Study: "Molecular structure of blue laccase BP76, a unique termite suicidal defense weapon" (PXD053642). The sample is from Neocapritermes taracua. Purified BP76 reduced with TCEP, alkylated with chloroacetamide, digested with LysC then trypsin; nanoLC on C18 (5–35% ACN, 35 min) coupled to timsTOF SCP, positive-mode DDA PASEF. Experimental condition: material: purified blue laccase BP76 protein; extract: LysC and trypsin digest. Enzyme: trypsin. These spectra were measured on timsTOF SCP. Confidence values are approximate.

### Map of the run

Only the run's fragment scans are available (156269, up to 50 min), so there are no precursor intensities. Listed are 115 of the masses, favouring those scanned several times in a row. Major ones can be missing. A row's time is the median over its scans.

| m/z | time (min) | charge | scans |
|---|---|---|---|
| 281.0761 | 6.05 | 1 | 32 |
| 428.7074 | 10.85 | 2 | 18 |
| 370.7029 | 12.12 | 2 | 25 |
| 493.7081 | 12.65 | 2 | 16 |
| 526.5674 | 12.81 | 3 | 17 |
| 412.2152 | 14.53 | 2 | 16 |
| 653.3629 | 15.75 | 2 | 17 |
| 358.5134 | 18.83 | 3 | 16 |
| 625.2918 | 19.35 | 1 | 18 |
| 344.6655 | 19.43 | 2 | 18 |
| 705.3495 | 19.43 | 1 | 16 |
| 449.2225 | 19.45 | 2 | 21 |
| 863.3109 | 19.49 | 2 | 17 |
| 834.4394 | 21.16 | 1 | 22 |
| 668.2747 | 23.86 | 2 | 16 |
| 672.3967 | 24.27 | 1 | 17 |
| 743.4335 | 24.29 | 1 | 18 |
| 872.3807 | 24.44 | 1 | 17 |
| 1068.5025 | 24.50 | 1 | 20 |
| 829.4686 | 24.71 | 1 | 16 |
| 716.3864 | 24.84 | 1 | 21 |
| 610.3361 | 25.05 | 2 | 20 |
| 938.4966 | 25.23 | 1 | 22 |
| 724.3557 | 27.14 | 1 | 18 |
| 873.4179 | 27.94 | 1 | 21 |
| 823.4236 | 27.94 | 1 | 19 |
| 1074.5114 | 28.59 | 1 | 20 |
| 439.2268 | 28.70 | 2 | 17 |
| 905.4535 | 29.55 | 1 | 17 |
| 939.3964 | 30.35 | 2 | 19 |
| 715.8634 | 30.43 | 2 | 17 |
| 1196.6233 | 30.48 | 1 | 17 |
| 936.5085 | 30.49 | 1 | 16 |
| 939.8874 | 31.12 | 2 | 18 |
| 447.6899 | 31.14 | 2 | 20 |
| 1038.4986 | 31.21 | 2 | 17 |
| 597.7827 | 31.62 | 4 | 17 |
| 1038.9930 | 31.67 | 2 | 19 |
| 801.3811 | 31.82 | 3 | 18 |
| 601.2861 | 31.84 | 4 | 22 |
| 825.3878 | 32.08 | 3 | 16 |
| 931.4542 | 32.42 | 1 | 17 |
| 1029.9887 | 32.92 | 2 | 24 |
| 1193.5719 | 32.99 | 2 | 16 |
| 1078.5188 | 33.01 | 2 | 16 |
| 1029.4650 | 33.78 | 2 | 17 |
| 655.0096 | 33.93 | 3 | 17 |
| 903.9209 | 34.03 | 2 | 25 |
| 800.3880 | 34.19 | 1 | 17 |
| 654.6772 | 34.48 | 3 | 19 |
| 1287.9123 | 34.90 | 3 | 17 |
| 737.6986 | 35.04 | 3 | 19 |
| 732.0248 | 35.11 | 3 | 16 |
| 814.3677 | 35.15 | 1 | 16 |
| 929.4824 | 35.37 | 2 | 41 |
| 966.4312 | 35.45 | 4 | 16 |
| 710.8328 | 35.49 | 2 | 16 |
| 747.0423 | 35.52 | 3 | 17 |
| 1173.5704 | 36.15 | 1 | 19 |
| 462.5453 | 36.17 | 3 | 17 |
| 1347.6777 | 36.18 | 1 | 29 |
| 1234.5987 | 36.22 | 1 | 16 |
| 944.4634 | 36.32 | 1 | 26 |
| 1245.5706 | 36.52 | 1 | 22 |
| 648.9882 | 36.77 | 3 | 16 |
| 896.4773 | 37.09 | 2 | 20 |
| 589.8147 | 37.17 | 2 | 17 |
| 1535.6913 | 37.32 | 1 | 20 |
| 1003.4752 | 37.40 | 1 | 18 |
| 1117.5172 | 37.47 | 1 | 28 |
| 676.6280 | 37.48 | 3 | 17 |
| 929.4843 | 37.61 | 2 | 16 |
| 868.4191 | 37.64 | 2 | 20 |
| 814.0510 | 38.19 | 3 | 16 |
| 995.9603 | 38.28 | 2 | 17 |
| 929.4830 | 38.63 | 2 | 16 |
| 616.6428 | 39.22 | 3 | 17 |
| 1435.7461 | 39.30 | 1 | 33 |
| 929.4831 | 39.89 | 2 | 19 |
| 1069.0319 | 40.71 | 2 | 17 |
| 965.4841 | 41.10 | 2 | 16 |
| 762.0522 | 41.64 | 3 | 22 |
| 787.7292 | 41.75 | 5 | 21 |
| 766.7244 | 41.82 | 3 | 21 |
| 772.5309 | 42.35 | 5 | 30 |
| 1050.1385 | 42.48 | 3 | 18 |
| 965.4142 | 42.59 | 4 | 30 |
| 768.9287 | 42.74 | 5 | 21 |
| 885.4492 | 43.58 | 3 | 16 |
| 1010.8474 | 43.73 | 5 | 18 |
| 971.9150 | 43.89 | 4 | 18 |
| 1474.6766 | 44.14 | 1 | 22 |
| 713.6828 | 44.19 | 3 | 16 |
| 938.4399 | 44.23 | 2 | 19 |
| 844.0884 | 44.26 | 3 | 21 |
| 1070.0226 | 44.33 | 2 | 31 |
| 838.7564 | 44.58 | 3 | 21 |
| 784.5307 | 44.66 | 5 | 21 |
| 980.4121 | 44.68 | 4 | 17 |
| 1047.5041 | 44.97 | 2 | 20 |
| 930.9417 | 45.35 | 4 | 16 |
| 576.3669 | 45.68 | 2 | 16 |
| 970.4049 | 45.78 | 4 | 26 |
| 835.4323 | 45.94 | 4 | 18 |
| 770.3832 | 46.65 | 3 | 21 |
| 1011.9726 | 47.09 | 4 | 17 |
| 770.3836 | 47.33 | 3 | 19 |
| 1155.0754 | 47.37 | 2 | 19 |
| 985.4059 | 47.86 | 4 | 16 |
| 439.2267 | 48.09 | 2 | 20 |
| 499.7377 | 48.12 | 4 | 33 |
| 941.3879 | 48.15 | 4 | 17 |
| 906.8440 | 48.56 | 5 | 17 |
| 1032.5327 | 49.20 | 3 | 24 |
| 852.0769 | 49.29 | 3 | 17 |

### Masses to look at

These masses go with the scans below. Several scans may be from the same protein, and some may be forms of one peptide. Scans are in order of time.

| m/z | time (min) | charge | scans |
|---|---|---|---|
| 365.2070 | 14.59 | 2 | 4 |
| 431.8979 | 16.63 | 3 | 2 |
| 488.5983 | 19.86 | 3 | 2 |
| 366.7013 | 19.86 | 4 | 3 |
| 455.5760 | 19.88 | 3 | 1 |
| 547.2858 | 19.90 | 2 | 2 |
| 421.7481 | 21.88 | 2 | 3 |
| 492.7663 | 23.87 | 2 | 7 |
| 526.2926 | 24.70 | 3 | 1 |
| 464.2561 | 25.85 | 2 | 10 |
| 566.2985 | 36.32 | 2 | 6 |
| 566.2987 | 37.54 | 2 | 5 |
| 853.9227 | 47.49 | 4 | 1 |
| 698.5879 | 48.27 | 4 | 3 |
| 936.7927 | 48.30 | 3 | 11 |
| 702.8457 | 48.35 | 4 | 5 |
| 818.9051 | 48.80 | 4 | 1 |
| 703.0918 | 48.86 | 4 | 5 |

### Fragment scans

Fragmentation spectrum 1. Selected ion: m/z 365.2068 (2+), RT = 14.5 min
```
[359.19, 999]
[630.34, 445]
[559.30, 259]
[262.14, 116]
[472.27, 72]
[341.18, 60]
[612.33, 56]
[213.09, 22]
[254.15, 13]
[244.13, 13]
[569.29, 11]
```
Rank 1: VASIPDK
Match probability: 0.99
Marked peaks:
* 262.14 = y2
* 359.19 = y3
* 472.27 = y4
* 559.30 = y5
* 630.34 = y6
* 244.13 = y2-H2O
* 341.18 = y3-H2O
* 612.33 = y6-H2O
* 213.09 = internal PD

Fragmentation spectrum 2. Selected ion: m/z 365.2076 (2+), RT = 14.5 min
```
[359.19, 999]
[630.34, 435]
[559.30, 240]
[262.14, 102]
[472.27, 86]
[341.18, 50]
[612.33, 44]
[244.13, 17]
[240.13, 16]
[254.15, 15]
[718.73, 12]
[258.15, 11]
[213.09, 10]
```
Same precursor as scan 1 and at about the same time. Shared peaks include that scan's y2, y3, y4, y5 and y6.
Rank 1: VASIPDK
Match probability: 0.99
Marked peaks:
* 262.14 = y2
* 359.19 = y3
* 472.27 = y4
* 559.30 = y5
* 630.34 = y6
* 258.15 = b3
* 244.13 = y2-H2O
* 341.18 = y3-H2O
* 612.33 = y6-H2O
* 240.13 = b3-H2O

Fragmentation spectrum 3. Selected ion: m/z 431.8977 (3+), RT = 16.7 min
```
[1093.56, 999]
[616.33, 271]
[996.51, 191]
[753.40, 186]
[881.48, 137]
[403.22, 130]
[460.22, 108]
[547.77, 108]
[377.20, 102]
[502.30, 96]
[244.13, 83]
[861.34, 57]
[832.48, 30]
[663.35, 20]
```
Rank 1: SIPDKHNVLDR
Match probability: 0.99
Marked peaks:
* 403.22 = y3
* 502.30 = y4
* 616.33 = y5
* 753.40 = y6
* 377.20 = y6^2
* 881.48 = y7
* 996.51 = y8
* 1093.56 = y9

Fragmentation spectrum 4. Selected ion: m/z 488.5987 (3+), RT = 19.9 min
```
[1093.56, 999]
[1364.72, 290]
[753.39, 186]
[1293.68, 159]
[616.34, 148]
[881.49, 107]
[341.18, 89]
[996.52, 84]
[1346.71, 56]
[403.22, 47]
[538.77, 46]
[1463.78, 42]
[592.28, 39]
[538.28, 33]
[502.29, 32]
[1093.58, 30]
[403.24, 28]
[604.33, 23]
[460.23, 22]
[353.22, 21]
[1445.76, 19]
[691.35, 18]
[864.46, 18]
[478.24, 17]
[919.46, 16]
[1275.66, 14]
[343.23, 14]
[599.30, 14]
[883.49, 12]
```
Relative to scan 3, this peptide measures about 170.10 Da heavier. The peaks in common include that scan's y3, y4, y5, y6, y7, y8 and y9.
Rank 1: VASIPDKHNVLDR
Match probability: 0.99
Marked peaks:
* 403.22 = y3
* 502.29 = y4
* 616.34 = y5
* 753.39 = y6
* 881.49 = y7
* 996.52 = y8
* 1093.56 = y9
* 1293.68 = y11
* 1364.72 = y12
* 599.30 = y5-NH3
* 864.46 = y7-NH3
* 538.28 = y9-H2O^2
* 538.77 = y9-NH3^2
* 1346.71 = y12-H2O
* 353.22 = b4-H2O
* 1463.78 = precursor
* 341.18 = internal PDK
* 592.28 = internal PDKHN
* 691.35 = internal PDKHNV

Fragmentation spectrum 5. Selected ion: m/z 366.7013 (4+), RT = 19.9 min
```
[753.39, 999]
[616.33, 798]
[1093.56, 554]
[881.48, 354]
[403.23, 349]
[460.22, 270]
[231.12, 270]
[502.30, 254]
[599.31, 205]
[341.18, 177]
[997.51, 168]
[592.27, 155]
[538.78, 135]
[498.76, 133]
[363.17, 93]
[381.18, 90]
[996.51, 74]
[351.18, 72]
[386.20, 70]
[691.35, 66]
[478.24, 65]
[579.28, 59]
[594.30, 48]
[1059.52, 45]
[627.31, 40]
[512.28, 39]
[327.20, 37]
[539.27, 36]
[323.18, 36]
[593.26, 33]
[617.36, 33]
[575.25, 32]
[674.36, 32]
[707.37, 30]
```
Same neutral mass as scan 4, at another charge and at about the same time. The peaks in common include that scan's y3, y4, y5, y6, y7, y8 and y9.
Rank 1: VASIPDKHNVLDR
Match probability: 0.99
Marked peaks:
* 403.23 = y3
* 502.30 = y4
* 616.33 = y5
* 753.39 = y6
* 881.48 = y7
* 996.51 = y8
* 498.76 = y8^2
* 1093.56 = y9
* 386.20 = y3-NH3
* 599.31 = y5-NH3
* 538.78 = y9-NH3^2
* 327.20 = internal NVL
* 341.18 = internal PDK
* 381.18 = internal DKH
* 478.24 = internal PDKH
* 592.27 = internal PDKHN
* 691.35 = internal PDKHNV

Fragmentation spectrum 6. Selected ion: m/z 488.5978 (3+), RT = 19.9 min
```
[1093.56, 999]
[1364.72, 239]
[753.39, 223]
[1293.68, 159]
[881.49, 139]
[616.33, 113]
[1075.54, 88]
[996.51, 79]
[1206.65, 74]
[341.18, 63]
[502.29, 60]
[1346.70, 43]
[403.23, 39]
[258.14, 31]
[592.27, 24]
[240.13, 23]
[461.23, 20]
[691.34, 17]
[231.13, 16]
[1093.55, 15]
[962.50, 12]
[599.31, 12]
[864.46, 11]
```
Same precursor as scan 4 and at about the same time. Shared peaks include that scan's y4, y5, y6, y7, y8, y9, y11 and y12.
Rank 1: VASIPDKHNVLDR
Match probability: 0.99
Marked peaks:
* 403.23 = y3
* 502.29 = y4
* 616.33 = y5
* 753.39 = y6
* 881.49 = y7
* 996.51 = y8
* 1093.56 = y9
* 1206.65 = y10
* 1293.68 = y11
* 1364.72 = y12
* 258.14 = b3
* 962.50 = b9
* 599.31 = y5-NH3
* 864.46 = y7-NH3
* 1346.70 = y12-H2O
* 240.13 = b3-H2O
* 341.18 = internal PDK
* 592.27 = internal PDKHN

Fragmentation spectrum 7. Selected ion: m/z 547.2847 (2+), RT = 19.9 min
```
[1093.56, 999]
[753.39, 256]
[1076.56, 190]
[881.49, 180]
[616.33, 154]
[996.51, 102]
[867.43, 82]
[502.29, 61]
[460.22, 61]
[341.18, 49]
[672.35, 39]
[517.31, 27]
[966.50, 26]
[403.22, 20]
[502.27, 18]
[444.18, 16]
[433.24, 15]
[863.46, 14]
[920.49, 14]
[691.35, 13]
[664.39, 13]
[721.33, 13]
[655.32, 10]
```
Compared with scan 3, the neutral mass is about 200.12 Da lighter. Shared peaks include that scan's y3, y4, y5, y6, y7 and y8.
Rank 1: PDKHNVLDR
Match probability: 0.99
Marked peaks:
* 403.22 = y3
* 502.29 = y4
* 616.33 = y5
* 753.39 = y6
* 881.49 = y7
* 996.51 = y8
* 341.18 = b3
* 691.35 = b6
* 460.22 = b4-H2O
* 1093.56 = precursor

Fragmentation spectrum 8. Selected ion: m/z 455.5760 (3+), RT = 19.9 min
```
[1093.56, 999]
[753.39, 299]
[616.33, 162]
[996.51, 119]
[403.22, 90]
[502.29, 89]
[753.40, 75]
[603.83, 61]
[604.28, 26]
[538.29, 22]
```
Against scan 3, this peptide measures about 71.03 Da heavier. Shared peaks include scan 3's y3, y4, y5, y6, y8 and y9.
Rank 1: ASIPDKHNVLDR
Match probability: 0.99
Marked peaks:
* 403.22 = y3
* 502.29 = y4
* 616.33 = y5
* 753.39 = y6
* 996.51 = y8
* 1093.56 = y9
* 603.83 = y10^2
* 538.29 = b10^2

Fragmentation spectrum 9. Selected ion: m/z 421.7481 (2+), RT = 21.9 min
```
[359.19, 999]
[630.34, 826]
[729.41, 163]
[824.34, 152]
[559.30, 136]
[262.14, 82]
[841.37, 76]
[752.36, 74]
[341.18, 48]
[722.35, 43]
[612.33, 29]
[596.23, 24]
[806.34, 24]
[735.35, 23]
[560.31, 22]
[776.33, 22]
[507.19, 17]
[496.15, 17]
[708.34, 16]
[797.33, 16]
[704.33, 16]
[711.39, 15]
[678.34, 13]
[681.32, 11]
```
Compared with scan 2, this peptide measures about 113.08 Da heavier. Shared peaks include scan 2's y2, y3, y5 and y6.
Rank 1: LVASIPDK
Match probability: 0.99
Marked peaks:
* 262.14 = y2
* 359.19 = y3
* 559.30 = y5
* 630.34 = y6
* 729.41 = y7
* 341.18 = y3-H2O
* 612.33 = y6-H2O
* 711.39 = y7-H2O

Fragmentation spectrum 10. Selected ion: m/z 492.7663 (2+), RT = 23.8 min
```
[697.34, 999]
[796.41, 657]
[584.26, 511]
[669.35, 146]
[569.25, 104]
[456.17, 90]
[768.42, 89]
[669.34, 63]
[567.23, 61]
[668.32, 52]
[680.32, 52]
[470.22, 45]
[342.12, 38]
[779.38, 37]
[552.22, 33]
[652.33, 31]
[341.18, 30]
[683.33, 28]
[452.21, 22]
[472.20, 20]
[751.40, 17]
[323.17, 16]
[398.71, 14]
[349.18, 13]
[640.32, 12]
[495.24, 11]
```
Rank 1: KPDENIVLG
Match probability: 0.98
Marked peaks:
* 341.18 = b3
* 470.22 = b4
* 584.26 = b5
* 697.34 = b6
* 349.18 = b6^2
* 796.41 = b7
* 398.71 = b7^2
* 323.17 = b3-H2O
* 452.21 = b4-H2O
* 567.23 = b5-NH3
* 680.32 = b6-NH3
* 779.38 = b7-NH3
* 669.35 = a6
* 768.42 = a7
* 342.12 = internal PDE
* 456.17 = internal PDEN
* 472.20 = internal DENI
* 569.25 = internal PDENI
* 668.32 = internal PDENIV

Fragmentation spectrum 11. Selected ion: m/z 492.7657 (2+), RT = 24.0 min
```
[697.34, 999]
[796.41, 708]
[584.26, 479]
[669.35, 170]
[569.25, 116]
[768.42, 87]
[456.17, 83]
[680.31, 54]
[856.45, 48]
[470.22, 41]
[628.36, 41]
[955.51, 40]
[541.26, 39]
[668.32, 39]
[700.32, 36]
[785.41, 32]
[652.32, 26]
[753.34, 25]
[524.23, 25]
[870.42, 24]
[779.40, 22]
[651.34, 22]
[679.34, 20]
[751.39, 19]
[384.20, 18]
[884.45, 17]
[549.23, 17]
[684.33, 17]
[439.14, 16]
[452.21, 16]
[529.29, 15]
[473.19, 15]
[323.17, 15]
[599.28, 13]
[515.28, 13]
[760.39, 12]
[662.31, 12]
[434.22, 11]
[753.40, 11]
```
The same precursor as scan 10 and at about the same time. Recurring here: that scan's b4, b5, b6 and b7.
Rank 1: KPDENIVLG
Match probability: 0.99
Marked peaks:
* 470.22 = b4
* 584.26 = b5
* 697.34 = b6
* 796.41 = b7
* 323.17 = b3-H2O
* 452.21 = b4-H2O
* 679.34 = b6-H2O
* 680.31 = b6-NH3
* 669.35 = a6
* 768.42 = a7
* 456.17 = internal PDEN
* 569.25 = internal PDENI
* 668.32 = internal PDENIV

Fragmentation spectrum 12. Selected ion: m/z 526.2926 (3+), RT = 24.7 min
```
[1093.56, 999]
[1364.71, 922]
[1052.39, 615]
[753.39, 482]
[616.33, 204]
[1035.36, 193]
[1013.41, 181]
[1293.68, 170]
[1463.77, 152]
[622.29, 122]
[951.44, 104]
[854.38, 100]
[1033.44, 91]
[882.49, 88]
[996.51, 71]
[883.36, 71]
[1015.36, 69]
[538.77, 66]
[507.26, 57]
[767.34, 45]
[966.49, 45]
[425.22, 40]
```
Against scan 5, the neutral mass is about 113.08 Da heavier. The peaks in common include that scan's y5, y6, y8 and y9.
Rank 1: LVASIPDKHNVLDR
Match probability: 0.99
Marked peaks:
* 616.33 = y5
* 753.39 = y6
* 996.51 = y8
* 1093.56 = y9
* 1293.68 = y11
* 1364.71 = y12
* 1463.77 = y13
* 538.77 = y9-NH3^2

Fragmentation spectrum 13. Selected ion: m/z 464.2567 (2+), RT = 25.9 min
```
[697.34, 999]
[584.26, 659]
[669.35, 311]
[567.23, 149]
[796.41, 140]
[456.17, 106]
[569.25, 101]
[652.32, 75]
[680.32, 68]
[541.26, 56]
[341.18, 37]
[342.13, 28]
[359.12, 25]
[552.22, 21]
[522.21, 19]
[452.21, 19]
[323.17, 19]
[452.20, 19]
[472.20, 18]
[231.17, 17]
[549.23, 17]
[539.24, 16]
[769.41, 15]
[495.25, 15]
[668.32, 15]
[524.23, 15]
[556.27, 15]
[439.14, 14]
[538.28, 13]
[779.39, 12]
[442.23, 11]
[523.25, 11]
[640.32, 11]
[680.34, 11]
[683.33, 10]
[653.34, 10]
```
Against scan 11, this peptide measures about 57.02 Da lighter. The peaks in common include that scan's b5, b6 and b7.
Rank 1: KPDENIVL
Match probability: 0.95
Marked peaks:
* 231.17 = y2
* 341.18 = b3
* 584.26 = b5
* 697.34 = b6
* 796.41 = b7
* 323.17 = b3-H2O
* 452.21 = b4-H2O
* 567.23 = b5-NH3
* 680.32 = b6-NH3
* 779.39 = b7-NH3
* 556.27 = a5
* 669.35 = a6
* 342.13 = internal PDE
* 359.12 = internal DEN
* 456.17 = internal PDEN
* 472.20 = internal DENI
* 569.25 = internal PDENI
* 668.32 = internal PDENIV

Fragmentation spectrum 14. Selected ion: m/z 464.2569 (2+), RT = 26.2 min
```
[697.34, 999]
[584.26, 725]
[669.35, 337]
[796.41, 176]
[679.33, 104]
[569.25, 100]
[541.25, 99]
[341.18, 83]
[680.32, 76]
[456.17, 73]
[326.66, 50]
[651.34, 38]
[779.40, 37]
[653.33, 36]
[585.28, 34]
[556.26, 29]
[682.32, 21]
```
Same precursor as scan 13 and at about the same time. Recurring here: that scan's b3, b5, b6 and b7.
Rank 1: KPDENIVL
Match probability: 0.95
Marked peaks:
* 341.18 = b3
* 584.26 = b5
* 697.34 = b6
* 796.41 = b7
* 679.33 = b6-H2O
* 680.32 = b6-NH3
* 779.40 = b7-NH3
* 669.35 = a6

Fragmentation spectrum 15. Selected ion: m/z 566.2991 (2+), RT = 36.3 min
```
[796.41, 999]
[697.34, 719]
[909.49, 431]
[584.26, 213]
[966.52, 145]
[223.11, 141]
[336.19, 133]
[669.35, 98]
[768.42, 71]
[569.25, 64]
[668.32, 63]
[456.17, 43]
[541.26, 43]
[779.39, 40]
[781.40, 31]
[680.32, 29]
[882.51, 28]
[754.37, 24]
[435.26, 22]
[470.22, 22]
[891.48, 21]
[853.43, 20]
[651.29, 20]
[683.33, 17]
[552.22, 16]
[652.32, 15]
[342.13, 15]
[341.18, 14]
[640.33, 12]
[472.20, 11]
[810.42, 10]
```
Compared with scan 10, the neutral mass is about 147.07 Da heavier. The peaks in common include scan 10's b3, b4, b5, b6 and b7.
Rank 1: KPDENIVLGF
Match probability: 0.99
Marked peaks:
* 223.11 = y2
* 336.19 = y3
* 435.26 = y4
* 341.18 = b3
* 470.22 = b4
* 584.26 = b5
* 697.34 = b6
* 796.41 = b7
* 909.49 = b8
* 966.52 = b9
* 680.32 = b6-NH3
* 779.39 = b7-NH3
* 891.48 = b8-H2O
* 669.35 = a6
* 768.42 = a7
* 342.13 = internal PDE
* 456.17 = internal PDEN
* 472.20 = internal DENI
* 569.25 = internal PDENI
* 668.32 = internal PDENIV

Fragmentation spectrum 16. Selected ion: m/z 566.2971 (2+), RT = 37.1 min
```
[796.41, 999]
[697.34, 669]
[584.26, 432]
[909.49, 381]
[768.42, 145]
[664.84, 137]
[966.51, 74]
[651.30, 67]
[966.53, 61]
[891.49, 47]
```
The same precursor as scan 15. The peaks in common include scan 15's b5, b6, b7, b8 and b9.
Rank 1: KPDENIVLGF
Match probability: 0.98
Marked peaks:
* 584.26 = b5
* 697.34 = b6
* 796.41 = b7
* 909.49 = b8
* 966.53 = b9
* 891.49 = b8-H2O
* 768.42 = a7

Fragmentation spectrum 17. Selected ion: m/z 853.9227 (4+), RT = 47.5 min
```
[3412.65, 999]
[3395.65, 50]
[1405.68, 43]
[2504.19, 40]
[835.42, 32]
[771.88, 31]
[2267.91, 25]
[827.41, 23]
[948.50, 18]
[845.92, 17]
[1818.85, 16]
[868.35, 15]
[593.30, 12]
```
Rank 1: KPDENIVLGFGFYNYLHGPNPFNRGIYDR
Match probability: 0.60
Marked peaks:
* 1405.68 = y12
* 771.88 = y13^2
* 2504.19 = y21
* 835.42 = y21^3
* 948.50 = b9-H2O

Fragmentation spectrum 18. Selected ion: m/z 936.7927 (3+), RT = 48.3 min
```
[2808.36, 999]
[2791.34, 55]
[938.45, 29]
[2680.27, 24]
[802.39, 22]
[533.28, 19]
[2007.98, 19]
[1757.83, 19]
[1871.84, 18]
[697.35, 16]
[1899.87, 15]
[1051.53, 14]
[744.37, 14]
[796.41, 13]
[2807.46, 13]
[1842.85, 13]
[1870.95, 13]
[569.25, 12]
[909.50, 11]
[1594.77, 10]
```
Compared with scan 15, this peptide measures about 1676.77 Da heavier. Recurring here: that scan's b6, b7 and b8. Moved by the same mass: that scan's y2 to 1899.87 (y16 here).
Rank 1: KPDENIVLGFGFYNYLHGPNPFNR
Match probability: 0.90
Marked peaks:
* 533.28 = y4
* 744.37 = y6
* 938.45 = y8
* 1051.53 = y9
* 1842.85 = y15
* 1899.87 = y16
* 2680.27 = y23
* 697.35 = b6
* 796.41 = b7
* 909.50 = b8
* 1594.77 = b14
* 1757.83 = b15
* 2007.98 = b17
* 2808.36 = precursor

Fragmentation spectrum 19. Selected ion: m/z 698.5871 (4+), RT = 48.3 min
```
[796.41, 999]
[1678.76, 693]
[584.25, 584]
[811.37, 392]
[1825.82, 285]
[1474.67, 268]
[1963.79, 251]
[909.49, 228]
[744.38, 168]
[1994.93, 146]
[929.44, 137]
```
Rank 1: KPDENIVLGFGFYN(-17.03)YLHGPNPFNR
Match probability: 0.30
Marked peaks:
* 744.38 = y6
* 1474.67 = y12
* 811.37 = y13^2
* 1678.76 = y14
* 1825.82 = y15
* 584.25 = b5
* 796.41 = b7
* 909.49 = b8

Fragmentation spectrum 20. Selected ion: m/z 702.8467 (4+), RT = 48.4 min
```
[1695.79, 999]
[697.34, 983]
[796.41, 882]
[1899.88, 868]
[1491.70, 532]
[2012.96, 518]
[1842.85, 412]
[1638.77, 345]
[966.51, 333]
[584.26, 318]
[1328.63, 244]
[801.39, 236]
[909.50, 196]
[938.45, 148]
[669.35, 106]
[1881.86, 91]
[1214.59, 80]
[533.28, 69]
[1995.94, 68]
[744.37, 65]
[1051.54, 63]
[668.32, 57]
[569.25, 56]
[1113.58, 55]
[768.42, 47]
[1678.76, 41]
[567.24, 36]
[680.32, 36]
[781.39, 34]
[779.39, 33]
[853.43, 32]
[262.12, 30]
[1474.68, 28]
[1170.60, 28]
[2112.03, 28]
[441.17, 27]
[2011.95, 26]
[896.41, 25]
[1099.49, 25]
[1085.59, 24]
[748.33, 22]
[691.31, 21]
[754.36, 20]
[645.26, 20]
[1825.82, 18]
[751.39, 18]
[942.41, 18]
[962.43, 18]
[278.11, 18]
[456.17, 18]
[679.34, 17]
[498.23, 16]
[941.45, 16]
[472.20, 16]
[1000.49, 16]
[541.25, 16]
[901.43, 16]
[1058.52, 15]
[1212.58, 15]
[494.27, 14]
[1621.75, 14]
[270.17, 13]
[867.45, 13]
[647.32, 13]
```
The same neutral mass as scan 18, at another charge and at about the same time. The peaks in common include that scan's b7, b8, y4, y6, y8, y9, y15 and y16.
Rank 1: KPDENIVLGFGFYNYLHGPNPFNR
Match probability: 0.99
Marked peaks:
* 533.28 = y4
* 647.32 = y5
* 744.37 = y6
* 801.39 = y7
* 938.45 = y8
* 1051.54 = y9
* 1214.59 = y10
* 1328.63 = y11
* 1491.70 = y12
* 1638.77 = y13
* 1695.79 = y14
* 1842.85 = y15
* 1899.88 = y16
* 2012.96 = y17
* 2112.03 = y18
* 584.26 = b5
* 697.34 = b6
* 796.41 = b7
* 909.50 = b8
* 966.51 = b9
* 1113.58 = b10
* 1170.60 = b11
* 1474.68 = y12-NH3
* 1621.75 = y13-NH3
* 1678.76 = y14-NH3
* 1825.82 = y15-NH3
* 1995.94 = y17-NH3
* 567.24 = b5-NH3
* 679.34 = b6-H2O
* 680.32 = b6-NH3
* 669.35 = a6
* 768.42 = a7
* 1085.59 = a10
* 262.12 = internal FN
* 278.11 = internal YN
* 441.17 = internal YNY
* 456.17 = internal PDEN
* 472.20 = internal DENI
* 569.25 = internal PDENI
* 668.32 = internal PDENIV

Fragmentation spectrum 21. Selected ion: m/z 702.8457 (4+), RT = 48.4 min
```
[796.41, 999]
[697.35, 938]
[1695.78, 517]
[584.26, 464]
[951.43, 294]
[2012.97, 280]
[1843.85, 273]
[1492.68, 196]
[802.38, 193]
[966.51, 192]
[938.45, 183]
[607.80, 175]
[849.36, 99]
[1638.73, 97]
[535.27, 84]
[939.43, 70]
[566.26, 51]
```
Same neutral mass as scan 18, in a different charge state and at about the same time. The peaks in common include scan 18's b6, b7 and y8.
Rank 1: KPDENIVLGFGFYNYLHGPNPFNR
Match probability: 0.90
Marked peaks:
* 938.45 = y8
* 607.80 = y10^2
* 1695.78 = y14
* 2012.97 = y17
* 584.26 = b5
* 697.35 = b6
* 796.41 = b7
* 966.51 = b9

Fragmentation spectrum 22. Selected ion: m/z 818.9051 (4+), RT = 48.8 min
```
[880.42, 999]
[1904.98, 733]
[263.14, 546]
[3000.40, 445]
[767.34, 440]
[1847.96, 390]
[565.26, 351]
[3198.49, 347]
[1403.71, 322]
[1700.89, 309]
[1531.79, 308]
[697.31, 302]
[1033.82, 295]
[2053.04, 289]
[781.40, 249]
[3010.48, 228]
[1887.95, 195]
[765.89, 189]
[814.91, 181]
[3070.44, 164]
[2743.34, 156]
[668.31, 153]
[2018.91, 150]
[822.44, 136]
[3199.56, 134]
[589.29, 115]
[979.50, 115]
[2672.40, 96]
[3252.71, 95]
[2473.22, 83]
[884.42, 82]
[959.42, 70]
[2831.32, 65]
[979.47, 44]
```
Rank 1: HNVLDRKPDENIVLGFGFYNYLHGPNPF
Match probability: 0.90
Marked peaks:
* 263.14 = y2
* 668.31 = y6
* 781.40 = y7
* 765.89 = b13^2
* 822.44 = b14^2
* 1700.89 = b15
* 1847.96 = b16
* 1904.98 = b17
* 3010.48 = b26
* 1887.95 = b17-NH3

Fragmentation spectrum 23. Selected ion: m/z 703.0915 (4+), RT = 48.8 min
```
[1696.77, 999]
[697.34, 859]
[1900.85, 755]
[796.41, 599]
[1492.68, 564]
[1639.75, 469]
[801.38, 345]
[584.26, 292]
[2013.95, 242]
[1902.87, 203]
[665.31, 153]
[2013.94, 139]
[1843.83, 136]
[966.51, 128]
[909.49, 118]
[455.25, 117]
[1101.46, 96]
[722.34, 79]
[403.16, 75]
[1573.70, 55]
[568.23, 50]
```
Compared with scan 20, the neutral mass is about 0.98 Da heavier. Shared peaks include that scan's b5, b6, b7, b8, b9 and y7. Moved by the same mass: scan 20's y12 to 1492.68, y13 to 1639.75, y14 to 1696.77, y15 to 1843.83, y16 to 1900.85.
Rank 1: KPDENIVLGFGFYN(+0.98)YLHGPNPFNR
Match probability: 0.80
Marked peaks:
* 801.38 = y7
* 665.31 = y11^2
* 1492.68 = y12
* 1639.75 = y13
* 1696.77 = y14
* 1843.83 = y15
* 1900.85 = y16
* 2013.95 = y17
* 584.26 = b5
* 697.34 = b6
* 796.41 = b7
* 909.49 = b8
* 455.25 = b8^2
* 966.51 = b9

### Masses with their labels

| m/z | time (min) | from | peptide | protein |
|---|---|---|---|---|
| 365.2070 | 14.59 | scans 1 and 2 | VASIPDK | Laccase BP76 (A0A0S3AND7) |
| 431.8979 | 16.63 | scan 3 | SIPDKHNVLDR | Laccase BP76 (A0A0S3AND7) |
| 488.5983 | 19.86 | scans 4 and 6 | VASIPDKHNVLDR | Laccase BP76 (A0A0S3AND7) |
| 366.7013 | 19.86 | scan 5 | VASIPDKHNVLDR | Laccase BP76 (A0A0S3AND7) |
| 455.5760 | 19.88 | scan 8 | ASIPDKHNVLDR | Laccase BP76 (A0A0S3AND7) |
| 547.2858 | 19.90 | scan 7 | PDKHNVLDR | Laccase BP76 (A0A0S3AND7) |
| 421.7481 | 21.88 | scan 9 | LVASIPDK | Laccase BP76 (A0A0S3AND7) |
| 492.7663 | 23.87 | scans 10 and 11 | KPDENIVLG | Laccase BP76 (A0A0S3AND7) |
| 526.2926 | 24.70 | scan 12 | LVASIPDKHNVLDR | Laccase BP76 (A0A0S3AND7) |
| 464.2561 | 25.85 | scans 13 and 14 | KPDENIVL | Laccase BP76 (A0A0S3AND7) |
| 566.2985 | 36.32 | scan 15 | KPDENIVLGF | Laccase BP76 (A0A0S3AND7) |
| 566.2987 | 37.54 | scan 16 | KPDENIVLGF | Laccase BP76 (A0A0S3AND7) |
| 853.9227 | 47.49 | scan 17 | KPDENIVLGFGFYNYLHGPNPFNRGIYDR (uncertain) | Laccase BP76 (A0A0S3AND7), if the peptide is right |
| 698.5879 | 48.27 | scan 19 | KPDENIVLGFGFYN(-17.03)YLHGPNPFNR (only a guess) | Laccase BP76 (A0A0S3AND7), if the peptide is right |
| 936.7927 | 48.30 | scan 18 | KPDENIVLGFGFYNYLHGPNPFNR | Laccase BP76 (A0A0S3AND7) |
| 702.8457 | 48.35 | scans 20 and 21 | KPDENIVLGFGFYNYLHGPNPFNR | Laccase BP76 (A0A0S3AND7) |
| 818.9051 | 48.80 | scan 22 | HNVLDRKPDENIVLGFGFYNYLHGPNPF | Laccase BP76 (A0A0S3AND7) |
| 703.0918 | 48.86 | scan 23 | KPDENIVLGFGFYN(+0.98)YLHGPNPFNR (uncertain) | Laccase BP76 (A0A0S3AND7), if the peptide is right |

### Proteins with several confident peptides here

- Scans 1, 2, 3, 4, 5, 6, 7, 8, 9, 10, 11, 12, 13, 14, 15, 16, 18, 20, 21 and 22: 12 peptides of Laccase BP76 (A0A0S3AND7, Neocapritermes taracua). These scans cover residues 413-450 of its 657 residues. Scans 17, 19 and 23 may belong here too.